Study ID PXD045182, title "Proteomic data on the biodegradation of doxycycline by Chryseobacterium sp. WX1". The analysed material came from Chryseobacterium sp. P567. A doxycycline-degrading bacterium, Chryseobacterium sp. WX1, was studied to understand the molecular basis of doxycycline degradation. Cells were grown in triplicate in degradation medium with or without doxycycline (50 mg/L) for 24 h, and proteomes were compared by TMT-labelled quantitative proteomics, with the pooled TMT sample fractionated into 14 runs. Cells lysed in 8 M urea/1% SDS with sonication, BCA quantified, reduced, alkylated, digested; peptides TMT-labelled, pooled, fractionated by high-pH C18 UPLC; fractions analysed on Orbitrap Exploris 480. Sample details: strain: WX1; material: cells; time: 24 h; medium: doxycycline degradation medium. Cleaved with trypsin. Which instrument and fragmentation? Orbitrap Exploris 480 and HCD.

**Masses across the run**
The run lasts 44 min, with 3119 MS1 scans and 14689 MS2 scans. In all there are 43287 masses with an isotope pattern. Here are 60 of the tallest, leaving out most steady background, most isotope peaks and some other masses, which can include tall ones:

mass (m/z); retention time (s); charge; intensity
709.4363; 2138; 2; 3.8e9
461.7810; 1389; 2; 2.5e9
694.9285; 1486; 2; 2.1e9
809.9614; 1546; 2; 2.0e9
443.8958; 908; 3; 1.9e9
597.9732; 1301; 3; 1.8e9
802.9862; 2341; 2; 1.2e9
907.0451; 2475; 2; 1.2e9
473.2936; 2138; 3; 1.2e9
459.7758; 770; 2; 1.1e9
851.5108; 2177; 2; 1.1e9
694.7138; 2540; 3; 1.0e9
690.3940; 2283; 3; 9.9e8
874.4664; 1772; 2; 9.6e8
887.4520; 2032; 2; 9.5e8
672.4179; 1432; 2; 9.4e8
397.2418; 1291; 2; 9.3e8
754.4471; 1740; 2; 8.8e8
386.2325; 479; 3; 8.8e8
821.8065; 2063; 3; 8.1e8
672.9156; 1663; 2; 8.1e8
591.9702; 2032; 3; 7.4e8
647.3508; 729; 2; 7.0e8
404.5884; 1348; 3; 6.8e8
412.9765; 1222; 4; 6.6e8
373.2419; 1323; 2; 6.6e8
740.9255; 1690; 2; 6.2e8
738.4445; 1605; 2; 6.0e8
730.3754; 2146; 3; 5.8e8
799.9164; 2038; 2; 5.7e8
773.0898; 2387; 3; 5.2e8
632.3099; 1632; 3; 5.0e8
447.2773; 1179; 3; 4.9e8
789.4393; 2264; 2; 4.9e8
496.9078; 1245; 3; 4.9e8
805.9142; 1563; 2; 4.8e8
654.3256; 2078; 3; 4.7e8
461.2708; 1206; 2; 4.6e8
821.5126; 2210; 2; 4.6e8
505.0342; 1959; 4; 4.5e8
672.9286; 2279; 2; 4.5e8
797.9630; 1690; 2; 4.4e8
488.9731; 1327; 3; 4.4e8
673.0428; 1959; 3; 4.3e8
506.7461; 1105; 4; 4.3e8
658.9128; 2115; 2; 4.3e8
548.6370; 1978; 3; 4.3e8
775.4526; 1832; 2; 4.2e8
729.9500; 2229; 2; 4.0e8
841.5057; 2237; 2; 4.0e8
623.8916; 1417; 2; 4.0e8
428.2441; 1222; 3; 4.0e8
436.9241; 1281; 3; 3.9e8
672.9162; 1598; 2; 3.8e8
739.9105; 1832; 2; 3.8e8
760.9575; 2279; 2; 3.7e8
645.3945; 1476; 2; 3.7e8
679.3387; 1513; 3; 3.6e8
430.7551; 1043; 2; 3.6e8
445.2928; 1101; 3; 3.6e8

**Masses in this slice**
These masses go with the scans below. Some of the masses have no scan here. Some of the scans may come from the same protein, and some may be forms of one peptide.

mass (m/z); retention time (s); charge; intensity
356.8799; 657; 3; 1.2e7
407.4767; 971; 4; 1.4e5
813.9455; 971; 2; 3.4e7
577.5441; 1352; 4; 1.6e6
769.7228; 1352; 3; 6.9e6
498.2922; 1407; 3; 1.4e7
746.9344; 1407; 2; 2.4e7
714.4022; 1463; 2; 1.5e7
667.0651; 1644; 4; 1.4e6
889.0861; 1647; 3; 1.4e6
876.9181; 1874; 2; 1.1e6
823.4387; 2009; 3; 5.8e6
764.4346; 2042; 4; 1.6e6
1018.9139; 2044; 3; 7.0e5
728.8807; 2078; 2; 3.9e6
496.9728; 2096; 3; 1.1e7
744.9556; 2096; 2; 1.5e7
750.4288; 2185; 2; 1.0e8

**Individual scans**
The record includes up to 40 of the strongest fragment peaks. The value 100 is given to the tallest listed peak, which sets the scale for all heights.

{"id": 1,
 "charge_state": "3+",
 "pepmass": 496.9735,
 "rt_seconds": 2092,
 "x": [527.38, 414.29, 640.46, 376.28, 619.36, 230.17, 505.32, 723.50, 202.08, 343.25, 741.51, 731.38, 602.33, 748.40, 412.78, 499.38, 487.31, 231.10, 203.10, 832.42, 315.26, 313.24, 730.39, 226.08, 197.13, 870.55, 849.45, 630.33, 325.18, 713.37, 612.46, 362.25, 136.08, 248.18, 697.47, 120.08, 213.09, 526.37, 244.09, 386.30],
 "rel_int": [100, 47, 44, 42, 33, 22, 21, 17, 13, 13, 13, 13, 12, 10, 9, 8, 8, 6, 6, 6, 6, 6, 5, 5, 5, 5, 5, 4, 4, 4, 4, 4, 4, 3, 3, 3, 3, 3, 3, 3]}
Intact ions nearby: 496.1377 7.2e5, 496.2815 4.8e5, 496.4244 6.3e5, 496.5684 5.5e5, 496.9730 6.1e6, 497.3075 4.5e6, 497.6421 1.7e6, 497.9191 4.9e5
What each peak is: 376.28 y1 | 505.32 y2 | 619.36 y3 | 748.40 y4 | 849.45 y5 | 343.25 b1 | 414.29 b2 | 527.38 b3 | 640.46 b4 | 741.51 b5 | 870.55 b6 | 487.31 y2-H2O | 602.33 y3-NH3 | 730.39 y4-H2O | 731.38 y4-NH3 | 832.42 y5-NH3 | 723.50 b5-H2O | 315.26 a1 | 386.30 a2 | 499.38 a3 | 612.46 a4 | 203.10 internal TE-CO | 213.09 internal TE-H2O | 226.08 internal EN-H2O | 231.10 internal TE | 244.09 internal EN | 230.17 whole tag
First choice: [TMT6plex]-IALLTENEK[TMT6plex] [99%]
Source protein: Phosphoribosylformylglycinamidine synthase (EU348_03130, A0A411DIW3, Chryseobacterium indologenes)

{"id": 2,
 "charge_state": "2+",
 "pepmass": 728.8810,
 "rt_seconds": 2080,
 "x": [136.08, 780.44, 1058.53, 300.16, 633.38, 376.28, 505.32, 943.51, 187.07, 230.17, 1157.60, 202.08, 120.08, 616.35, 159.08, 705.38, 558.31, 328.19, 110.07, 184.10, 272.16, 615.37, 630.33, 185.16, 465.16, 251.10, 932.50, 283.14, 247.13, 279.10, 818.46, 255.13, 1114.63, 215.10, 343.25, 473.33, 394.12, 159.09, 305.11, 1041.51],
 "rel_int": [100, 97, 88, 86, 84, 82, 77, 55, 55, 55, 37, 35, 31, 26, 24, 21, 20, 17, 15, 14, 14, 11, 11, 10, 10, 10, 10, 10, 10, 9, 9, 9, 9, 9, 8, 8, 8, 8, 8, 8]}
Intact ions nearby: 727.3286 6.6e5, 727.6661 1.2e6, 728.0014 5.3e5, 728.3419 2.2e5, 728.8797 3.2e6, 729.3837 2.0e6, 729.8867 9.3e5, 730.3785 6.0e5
What each peak is: 376.28 y1 | 505.32 y2 | 633.38 y3 | 780.44 y4 | 943.51 y5 | 1058.53 y6 | 1157.60 y7 | 187.07 b2 | 300.16 b3 | 615.37 y3-H2O | 616.35 y3-NH3 | 1041.51 y6-NH3 | 159.08 a2 | 272.16 a3 | 215.10 internal VD | 251.10 internal DY-CO | 279.10 internal DY | 328.19 internal IVD | 120.08 immonium F | 136.08 immonium Y | 230.17 whole tag
First choice: DAIVDYFQEK[TMT6plex] [99%]
Source protein: Class I SAM-dependent RNA methyltransferase (EG352_21880, A0AAD0YZI5, Chryseobacterium indologenes)

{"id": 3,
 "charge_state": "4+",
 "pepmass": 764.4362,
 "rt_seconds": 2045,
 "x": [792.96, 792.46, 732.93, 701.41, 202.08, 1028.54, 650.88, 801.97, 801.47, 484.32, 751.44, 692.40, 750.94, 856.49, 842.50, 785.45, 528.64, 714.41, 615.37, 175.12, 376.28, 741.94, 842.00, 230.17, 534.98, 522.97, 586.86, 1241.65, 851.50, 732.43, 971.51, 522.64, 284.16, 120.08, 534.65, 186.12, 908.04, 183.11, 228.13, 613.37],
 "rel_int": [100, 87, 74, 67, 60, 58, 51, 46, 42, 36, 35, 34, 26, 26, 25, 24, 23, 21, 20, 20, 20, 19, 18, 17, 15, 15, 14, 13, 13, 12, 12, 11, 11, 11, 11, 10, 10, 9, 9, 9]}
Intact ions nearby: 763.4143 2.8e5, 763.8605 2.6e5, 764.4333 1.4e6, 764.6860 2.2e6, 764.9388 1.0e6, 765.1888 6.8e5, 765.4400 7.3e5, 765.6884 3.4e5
What each peak is: 175.12 y1 | 484.32 y4 | 613.37 y5 | 714.41 y6 | 785.45 y7 | 856.49 y8 | 971.51 y9 | 1028.54 y10 | 1241.65 y12 | 586.86 b6(2+) | 615.37 b7(2+) | 650.88 b8(2+) | 701.41 b9(2+) | 750.94 b10(2+) | 801.47 b11(2+) | 692.40 b9-H2O(2+) | 741.94 b10-H2O(2+) | 792.46 b11-H2O(2+) | 842.00 b12-H2O(2+) | 228.13 internal IN | 230.17 whole tag | 751.44 b10(2+) isotope | 792.96 b11-H2O(2+) isotope | 801.97 b11(2+) isotope | 842.50 b12-H2O(2+) isotope
First choice: [TMT6plex]-K[TMT6plex]LQESQGATVTVINVGDAATEPVIR [99%]
Source protein: Electron transfer flavoprotein subunit beta (EG352_04245, A0A1Z3W0R9, Chryseobacterium indologenes)

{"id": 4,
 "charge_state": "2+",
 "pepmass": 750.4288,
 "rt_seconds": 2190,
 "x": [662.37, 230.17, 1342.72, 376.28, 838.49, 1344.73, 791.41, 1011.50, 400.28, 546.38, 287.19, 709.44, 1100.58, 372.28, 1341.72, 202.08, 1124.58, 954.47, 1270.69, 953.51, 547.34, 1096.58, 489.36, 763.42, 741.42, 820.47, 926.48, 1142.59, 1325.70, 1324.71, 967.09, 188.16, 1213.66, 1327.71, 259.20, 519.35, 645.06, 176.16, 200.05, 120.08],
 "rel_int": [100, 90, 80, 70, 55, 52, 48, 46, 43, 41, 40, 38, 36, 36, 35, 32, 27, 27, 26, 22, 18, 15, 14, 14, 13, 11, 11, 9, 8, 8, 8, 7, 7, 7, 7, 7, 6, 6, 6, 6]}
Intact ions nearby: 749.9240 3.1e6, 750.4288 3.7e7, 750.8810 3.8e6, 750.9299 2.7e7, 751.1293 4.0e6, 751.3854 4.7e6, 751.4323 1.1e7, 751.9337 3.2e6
What each peak is: 376.28 y1 | 489.36 y2 | 546.38 y3 | 709.44 y4 | 838.49 y5 | 953.51 y6 | 1100.58 y7 | 1213.66 y8 | 287.19 b1 | 400.28 b2 | 547.34 b3 | 662.37 b4 | 791.41 b5 | 954.47 b6 | 1011.50 b7 | 1124.58 b8 | 820.47 y5-H2O | 259.20 a1 | 372.28 a2 | 519.35 a3 | 763.42 a5 | 926.48 a6 | 1096.58 a8 | 741.42 parent-H2O(2+) | 120.08 immonium F | 230.17 whole tag
First choice: [TMT6plex]-GIFDEYGIK[TMT6plex] [99%]
Source protein: Uncharacterized protein (EU348_08135, A0A411DL87, Chryseobacterium indologenes)

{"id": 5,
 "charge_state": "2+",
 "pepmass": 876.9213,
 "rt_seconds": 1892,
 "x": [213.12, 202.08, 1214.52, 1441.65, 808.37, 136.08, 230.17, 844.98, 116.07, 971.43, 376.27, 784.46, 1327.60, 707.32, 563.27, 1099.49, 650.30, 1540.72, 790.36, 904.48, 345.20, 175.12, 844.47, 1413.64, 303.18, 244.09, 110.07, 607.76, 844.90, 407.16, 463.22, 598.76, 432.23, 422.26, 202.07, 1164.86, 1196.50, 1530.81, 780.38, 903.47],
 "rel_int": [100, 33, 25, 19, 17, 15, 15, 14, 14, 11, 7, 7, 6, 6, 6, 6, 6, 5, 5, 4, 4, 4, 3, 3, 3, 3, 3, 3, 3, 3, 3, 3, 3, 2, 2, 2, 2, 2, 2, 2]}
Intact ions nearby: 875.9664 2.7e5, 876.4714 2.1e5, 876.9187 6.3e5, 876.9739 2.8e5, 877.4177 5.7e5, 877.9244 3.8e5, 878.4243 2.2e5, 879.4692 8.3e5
What each peak is: 116.07 y1 | 213.12 y2 | 345.20 b1 | 432.23 b2 | 563.27 b3 | 650.30 b4 | 707.32 b5 | 808.37 b6 | 971.43 b7 | 1099.49 b8 | 1214.52 b9 | 1327.60 b10 | 1441.65 b11 | 1540.72 b12 | 790.36 b6-H2O | 1196.50 b9-H2O | 780.38 a6 | 1413.64 a11 | 244.09 internal QD | 407.16 internal YQD | 136.08 immonium Y | 230.17 whole tag
First choice: [TMT6plex]-DSMSGTYQDLNVPP [99%]
Source protein: Phosphoribosylformylglycinamidine synthase (EU348_03130, A0A411DIW3, Chryseobacterium indologenes)

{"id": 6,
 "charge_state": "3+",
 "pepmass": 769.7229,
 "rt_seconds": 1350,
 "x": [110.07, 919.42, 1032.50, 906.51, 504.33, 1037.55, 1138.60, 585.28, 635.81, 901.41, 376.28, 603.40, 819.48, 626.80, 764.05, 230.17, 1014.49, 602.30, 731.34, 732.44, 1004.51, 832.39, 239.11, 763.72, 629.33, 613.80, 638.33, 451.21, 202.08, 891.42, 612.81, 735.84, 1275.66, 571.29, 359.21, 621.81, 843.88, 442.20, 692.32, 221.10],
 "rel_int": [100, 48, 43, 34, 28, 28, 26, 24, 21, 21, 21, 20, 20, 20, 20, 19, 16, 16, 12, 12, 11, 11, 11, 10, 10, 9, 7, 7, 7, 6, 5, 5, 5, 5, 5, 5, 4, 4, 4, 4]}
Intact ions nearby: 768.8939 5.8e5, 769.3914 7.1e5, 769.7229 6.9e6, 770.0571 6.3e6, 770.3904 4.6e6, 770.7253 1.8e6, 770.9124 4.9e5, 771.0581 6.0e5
What each peak is: 376.28 y1 | 504.33 y2 | 603.40 y3 | 732.44 y4 | 819.48 y5 | 906.51 y6 | 1037.55 y7 | 1138.60 y8 | 1275.66 y9 | 638.33 y9(2+) | 359.21 b1 | 602.30 b3 | 731.34 b4 | 832.39 b5 | 919.42 b6 | 1032.50 b7 | 585.28 b8(2+) | 635.81 b9(2+) | 629.33 y9-H2O(2+) | 901.41 b6-H2O | 1014.49 b7-H2O | 626.80 b9-H2O(2+) | 692.32 b10-H2O(2+) | 735.84 b11-H2O(2+) | 843.88 b13-H2O(2+) | 891.42 a6 | 1004.51 a7 | 763.72 parent-H2O(3+) | 764.05 parent-NH3(3+) | 221.10 internal HT-H2O | 239.11 internal HT | 110.07 immonium H | 230.17 whole tag
First choice: [TMT6plex]-EQDETSIHTMSSEVQK[TMT6plex] [99%]
Source protein: Phosphoribosylformylglycinamidine synthase (EU348_03130, A0A411DIW3, Chryseobacterium indologenes)

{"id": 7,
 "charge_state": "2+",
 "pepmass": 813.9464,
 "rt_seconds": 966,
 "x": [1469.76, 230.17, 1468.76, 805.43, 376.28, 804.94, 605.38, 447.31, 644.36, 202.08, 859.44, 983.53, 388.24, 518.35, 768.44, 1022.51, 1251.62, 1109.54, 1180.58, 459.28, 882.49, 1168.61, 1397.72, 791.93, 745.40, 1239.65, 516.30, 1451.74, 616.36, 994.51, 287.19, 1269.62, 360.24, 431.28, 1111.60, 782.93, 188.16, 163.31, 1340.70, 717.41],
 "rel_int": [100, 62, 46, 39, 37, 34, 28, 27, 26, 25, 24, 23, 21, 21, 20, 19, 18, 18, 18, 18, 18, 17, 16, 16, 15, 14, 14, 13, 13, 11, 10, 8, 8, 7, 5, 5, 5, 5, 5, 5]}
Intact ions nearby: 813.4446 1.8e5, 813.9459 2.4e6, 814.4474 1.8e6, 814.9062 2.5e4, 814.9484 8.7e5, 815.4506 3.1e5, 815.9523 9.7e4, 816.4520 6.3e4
What each peak is: 376.28 y1 | 447.31 y2 | 518.35 y3 | 605.38 y4 | 768.44 y5 | 882.49 y6 | 983.53 y7 | 1111.60 y8 | 1168.61 y9 | 1239.65 y10 | 1340.70 y11 | 287.19 b1 | 388.24 b2 | 459.28 b3 | 516.30 b4 | 644.36 b5 | 745.40 b6 | 859.44 b7 | 1022.51 b8 | 1109.54 b9 | 1180.58 b10 | 1251.62 b11 | 360.24 a2 | 431.28 a3 | 616.36 a5 | 717.41 a6 | 994.51 a8 | 804.94 parent-H2O(2+) | 805.43 parent-NH3(2+) | 230.17 whole tag
First choice: [TMT6plex]-GTAGQTNYSAAK[TMT6plex] [99%]
Source protein: 3-ketoacyl-ACP reductase (AOB46_09280, A0A0N0IWE6, Chryseobacterium indologenes)

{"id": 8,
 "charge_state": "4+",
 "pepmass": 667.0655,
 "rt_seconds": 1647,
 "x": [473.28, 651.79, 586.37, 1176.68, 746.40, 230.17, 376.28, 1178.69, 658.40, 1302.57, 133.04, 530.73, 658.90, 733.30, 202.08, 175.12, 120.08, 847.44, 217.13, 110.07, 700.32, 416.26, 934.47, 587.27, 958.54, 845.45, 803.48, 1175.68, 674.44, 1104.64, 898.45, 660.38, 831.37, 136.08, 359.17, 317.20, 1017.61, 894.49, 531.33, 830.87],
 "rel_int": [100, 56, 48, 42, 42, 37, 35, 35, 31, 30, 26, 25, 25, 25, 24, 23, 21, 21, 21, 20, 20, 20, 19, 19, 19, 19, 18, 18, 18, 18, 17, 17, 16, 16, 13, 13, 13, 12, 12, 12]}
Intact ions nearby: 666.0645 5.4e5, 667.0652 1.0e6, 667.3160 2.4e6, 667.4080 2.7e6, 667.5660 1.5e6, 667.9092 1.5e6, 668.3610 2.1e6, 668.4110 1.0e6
What each peak is: 175.12 y1 | 416.26 y4 | 473.28 y5 | 586.37 y6 | 746.40 y7 | 847.44 y8 | 934.47 y9 | 733.30 b6 | 530.73 b9(2+) | 587.27 b10(2+) | 1302.57 b11 | 651.79 b11(2+) | 700.32 b12(2+) | 830.87 b15(2+) | 359.17 internal PFGG | 110.07 immonium H | 120.08 immonium F | 133.04 immonium C(cam) | 831.37 b15(2+) isotope
First choice: NETHNHPTEIEPFGGASTC[Carbamidomethyl]LGGAIR [99%]
Source protein: Phosphoribosylformylglycinamidine synthase (EU348_03130, A0A411DIW3, Chryseobacterium indologenes)

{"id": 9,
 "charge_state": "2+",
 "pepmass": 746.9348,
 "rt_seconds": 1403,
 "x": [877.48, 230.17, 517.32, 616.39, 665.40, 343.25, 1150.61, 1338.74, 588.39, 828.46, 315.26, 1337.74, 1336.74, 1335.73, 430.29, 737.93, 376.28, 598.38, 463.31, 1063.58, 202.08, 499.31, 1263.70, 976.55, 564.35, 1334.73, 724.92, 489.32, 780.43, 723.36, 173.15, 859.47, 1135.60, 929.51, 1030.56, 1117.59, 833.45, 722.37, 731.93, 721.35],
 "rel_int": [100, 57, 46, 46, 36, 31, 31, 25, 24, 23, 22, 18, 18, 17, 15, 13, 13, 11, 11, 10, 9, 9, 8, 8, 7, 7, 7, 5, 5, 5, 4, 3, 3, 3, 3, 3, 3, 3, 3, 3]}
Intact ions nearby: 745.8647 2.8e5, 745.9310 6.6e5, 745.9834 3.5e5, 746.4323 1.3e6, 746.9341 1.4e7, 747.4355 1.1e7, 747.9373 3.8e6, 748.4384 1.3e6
What each peak is: 376.28 y1 | 463.31 y2 | 564.35 y3 | 665.40 y4 | 780.43 y5 | 877.48 y6 | 976.55 y7 | 1063.58 y8 | 1150.61 y9 | 343.25 b1 | 430.29 b2 | 517.32 b3 | 616.39 b4 | 828.46 b6 | 929.51 b7 | 1030.56 b8 | 1117.59 b9 | 859.47 y6-H2O | 499.31 b3-H2O | 598.38 b4-H2O | 315.26 a1 | 489.32 a3 | 588.39 a4 | 737.93 parent-H2O(2+) | 230.17 whole tag
First choice: [TMT6plex]-ISSVPDTTSK[TMT6plex] [99%]
Source protein: Electron transfer flavoprotein subunit beta (EG352_04245, A0A1Z3W0R9, Chryseobacterium indologenes)

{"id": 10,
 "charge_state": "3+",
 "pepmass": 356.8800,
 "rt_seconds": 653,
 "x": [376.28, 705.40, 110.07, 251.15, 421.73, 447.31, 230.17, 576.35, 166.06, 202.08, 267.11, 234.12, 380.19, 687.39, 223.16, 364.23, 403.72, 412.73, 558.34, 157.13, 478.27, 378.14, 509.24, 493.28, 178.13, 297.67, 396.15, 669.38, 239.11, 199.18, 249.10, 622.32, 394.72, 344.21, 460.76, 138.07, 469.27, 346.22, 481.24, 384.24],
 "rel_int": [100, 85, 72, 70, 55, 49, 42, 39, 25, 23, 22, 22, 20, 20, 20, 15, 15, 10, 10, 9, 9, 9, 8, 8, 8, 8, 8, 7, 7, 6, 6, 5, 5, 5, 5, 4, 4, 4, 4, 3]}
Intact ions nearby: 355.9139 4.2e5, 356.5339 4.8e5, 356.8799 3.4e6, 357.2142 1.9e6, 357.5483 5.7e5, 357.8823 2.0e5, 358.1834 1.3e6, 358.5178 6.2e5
What each peak is: 376.28 y1 | 447.31 y2 | 576.35 y3 | 705.40 y4 | 421.73 y5(2+) | 478.27 y6(2+) | 364.23 b3 | 493.28 b4 | 622.32 b5 | 558.34 y3-H2O | 687.39 y4-H2O | 412.73 y5-H2O(2+) | 469.27 y6-H2O(2+) | 346.22 b3-H2O | 199.18 a2 | 223.16 internal LH-CO | 239.11 internal HE-CO | 249.10 internal HE-H2O | 251.15 internal LH | 267.11 internal HE | 378.14 internal HEE-H2O | 380.19 internal LHE | 396.15 internal HEE | 509.24 internal LHEE | 110.07 immonium H | 230.17 whole tag
First choice: LLHEEAK[TMT6plex] [99%]
Source protein: Electron transfer flavoprotein subunit beta (EG352_04245, A0A1Z3W0R9, Chryseobacterium indologenes)

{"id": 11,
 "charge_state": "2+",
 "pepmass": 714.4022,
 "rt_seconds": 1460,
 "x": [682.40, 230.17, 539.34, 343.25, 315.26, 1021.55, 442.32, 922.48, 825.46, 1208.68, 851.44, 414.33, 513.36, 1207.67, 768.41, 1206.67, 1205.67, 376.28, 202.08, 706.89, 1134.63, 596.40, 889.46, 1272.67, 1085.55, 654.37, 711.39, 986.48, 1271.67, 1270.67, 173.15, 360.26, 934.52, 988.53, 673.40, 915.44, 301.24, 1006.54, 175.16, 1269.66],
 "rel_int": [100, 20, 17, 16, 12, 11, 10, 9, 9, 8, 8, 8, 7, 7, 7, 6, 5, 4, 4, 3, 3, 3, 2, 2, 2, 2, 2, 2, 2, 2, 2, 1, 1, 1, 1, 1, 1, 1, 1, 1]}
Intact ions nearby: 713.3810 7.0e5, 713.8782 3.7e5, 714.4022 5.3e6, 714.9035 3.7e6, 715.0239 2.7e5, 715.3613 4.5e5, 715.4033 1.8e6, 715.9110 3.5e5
What each peak is: 376.28 y1 | 539.34 y2 | 654.37 y3 | 711.39 y4 | 768.41 y5 | 915.44 y6 | 986.48 y7 | 1085.55 y8 | 343.25 b1 | 442.32 b2 | 513.36 b3 | 889.46 b7 | 851.44 y6-CH4SO | 922.48 y7-CH4SO | 1021.55 y8-CH4SO | 596.40 b4-CH4SO | 825.46 b7-CH4SO | 988.53 b8-CH4SO | 315.26 a1 | 414.33 a2 | 682.40 parent-CH4SO(2+) | 230.17 whole tag
First choice: [TMT6plex]-IVAM[Oxidation]GGDYK[TMT6plex] [99%]
Source protein: Phosphoribosylformylglycinamidine synthase (EU348_03130, A0A411DIW3, Chryseobacterium indologenes)

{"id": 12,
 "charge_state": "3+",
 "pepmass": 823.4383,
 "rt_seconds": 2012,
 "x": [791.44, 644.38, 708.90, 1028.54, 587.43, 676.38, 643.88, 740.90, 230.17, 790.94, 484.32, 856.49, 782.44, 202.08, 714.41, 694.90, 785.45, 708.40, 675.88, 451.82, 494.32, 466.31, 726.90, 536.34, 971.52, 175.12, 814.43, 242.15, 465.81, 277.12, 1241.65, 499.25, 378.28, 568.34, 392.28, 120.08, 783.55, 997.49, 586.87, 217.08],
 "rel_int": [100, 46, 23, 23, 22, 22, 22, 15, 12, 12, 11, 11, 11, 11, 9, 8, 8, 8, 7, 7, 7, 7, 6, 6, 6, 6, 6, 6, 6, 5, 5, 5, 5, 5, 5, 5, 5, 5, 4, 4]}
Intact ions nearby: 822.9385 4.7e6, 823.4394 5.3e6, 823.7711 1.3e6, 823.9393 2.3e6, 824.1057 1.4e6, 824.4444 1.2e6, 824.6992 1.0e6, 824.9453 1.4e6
Against scan 3, the neutral mass is about 586.42 Da lighter. Recurring here: scan 3's y1, y4, y6, y7, y8, y9, y10 and y12.
What each peak is: 175.12 y1 | 484.32 y4 | 714.41 y6 | 785.45 y7 | 856.49 y8 | 971.52 y9 | 1028.54 y10 | 1241.65 y12 | 242.15 b2 | 466.31 y4-H2O | 997.49 b10-H2O
First choice: LQESQGATVTVINVGDAATEPVIR [90%]
Source protein: Electron transfer flavoprotein subunit beta (EG352_04245, A0A1Z3W0R9, Chryseobacterium indologenes)

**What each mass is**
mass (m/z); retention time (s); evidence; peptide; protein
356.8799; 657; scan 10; LLHEEAK[TMT6plex]; Electron transfer flavoprotein subunit beta (A0A1Z3W0R9)
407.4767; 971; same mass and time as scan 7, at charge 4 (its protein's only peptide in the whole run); [TMT6plex]-GTAGQTNYSAAK[TMT6plex]; 3-ketoacyl-ACP reductase (A0A0N0IWE6) (rests on one peptide)
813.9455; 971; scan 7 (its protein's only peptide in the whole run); [TMT6plex]-GTAGQTNYSAAK[TMT6plex]; 3-ketoacyl-ACP reductase (A0A0N0IWE6) (rests on one peptide)
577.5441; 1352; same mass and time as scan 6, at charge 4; [TMT6plex]-EQDETSIHTMSSEVQK[TMT6plex]; Phosphoribosylformylglycinamidine synthase (A0A411DIW3)
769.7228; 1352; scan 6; [TMT6plex]-EQDETSIHTMSSEVQK[TMT6plex]; Phosphoribosylformylglycinamidine synthase (A0A411DIW3)
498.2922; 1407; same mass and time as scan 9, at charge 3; [TMT6plex]-ISSVPDTTSK[TMT6plex]; Electron transfer flavoprotein subunit beta (A0A1Z3W0R9)
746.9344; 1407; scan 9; [TMT6plex]-ISSVPDTTSK[TMT6plex]; Electron transfer flavoprotein subunit beta (A0A1Z3W0R9)
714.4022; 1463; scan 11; [TMT6plex]-IVAM[Oxidation]GGDYK[TMT6plex]; Phosphoribosylformylglycinamidine synthase (A0A411DIW3)
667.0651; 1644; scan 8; NETHNHPTEIEPFGGASTC[Carbamidomethyl]LGGAIR; Phosphoribosylformylglycinamidine synthase (A0A411DIW3)
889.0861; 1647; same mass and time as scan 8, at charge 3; NETHNHPTEIEPFGGASTC[Carbamidomethyl]LGGAIR; Phosphoribosylformylglycinamidine synthase (A0A411DIW3)
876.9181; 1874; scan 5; [TMT6plex]-DSMSGTYQDLNVPP; Phosphoribosylformylglycinamidine synthase (A0A411DIW3)
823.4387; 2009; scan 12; LQESQGATVTVINVGDAATEPVIR; Electron transfer flavoprotein subunit beta (A0A1Z3W0R9)
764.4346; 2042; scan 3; [TMT6plex]-K[TMT6plex]LQESQGATVTVINVGDAATEPVIR; Electron transfer flavoprotein subunit beta (A0A1Z3W0R9)
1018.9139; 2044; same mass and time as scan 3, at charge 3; [TMT6plex]-K[TMT6plex]LQESQGATVTVINVGDAATEPVIR; Electron transfer flavoprotein subunit beta (A0A1Z3W0R9)
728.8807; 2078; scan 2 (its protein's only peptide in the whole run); DAIVDYFQEK[TMT6plex]; Class I SAM-dependent RNA methyltransferase (A0AAD0YZI5) (rests on one peptide)
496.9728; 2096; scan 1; [TMT6plex]-IALLTENEK[TMT6plex]; Phosphoribosylformylglycinamidine synthase (A0A411DIW3)
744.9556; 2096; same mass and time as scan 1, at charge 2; [TMT6plex]-IALLTENEK[TMT6plex]; Phosphoribosylformylglycinamidine synthase (A0A411DIW3)
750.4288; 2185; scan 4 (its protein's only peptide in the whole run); [TMT6plex]-GIFDEYGIK[TMT6plex]; Uncharacterized protein (A0A411DL87) (rests on one peptide)

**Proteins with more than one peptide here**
- Scans 1, 5, 6, 8 and 11: 5 peptides of Phosphoribosylformylglycinamidine synthase (EU348_03130, A0A411DIW3, Chryseobacterium indologenes). These scans cover residues 99-107, 313-337, 456-471, 716-724 and 770-783 of its 1231 residues.
- Scans 3, 9, 10 and 12: 4 peptides of Electron transfer flavoprotein subunit beta (EG352_04245, A0A1Z3W0R9, Chryseobacterium indologenes). These scans cover residues 7-16, 48-72 and 240-246 of its 248 residues.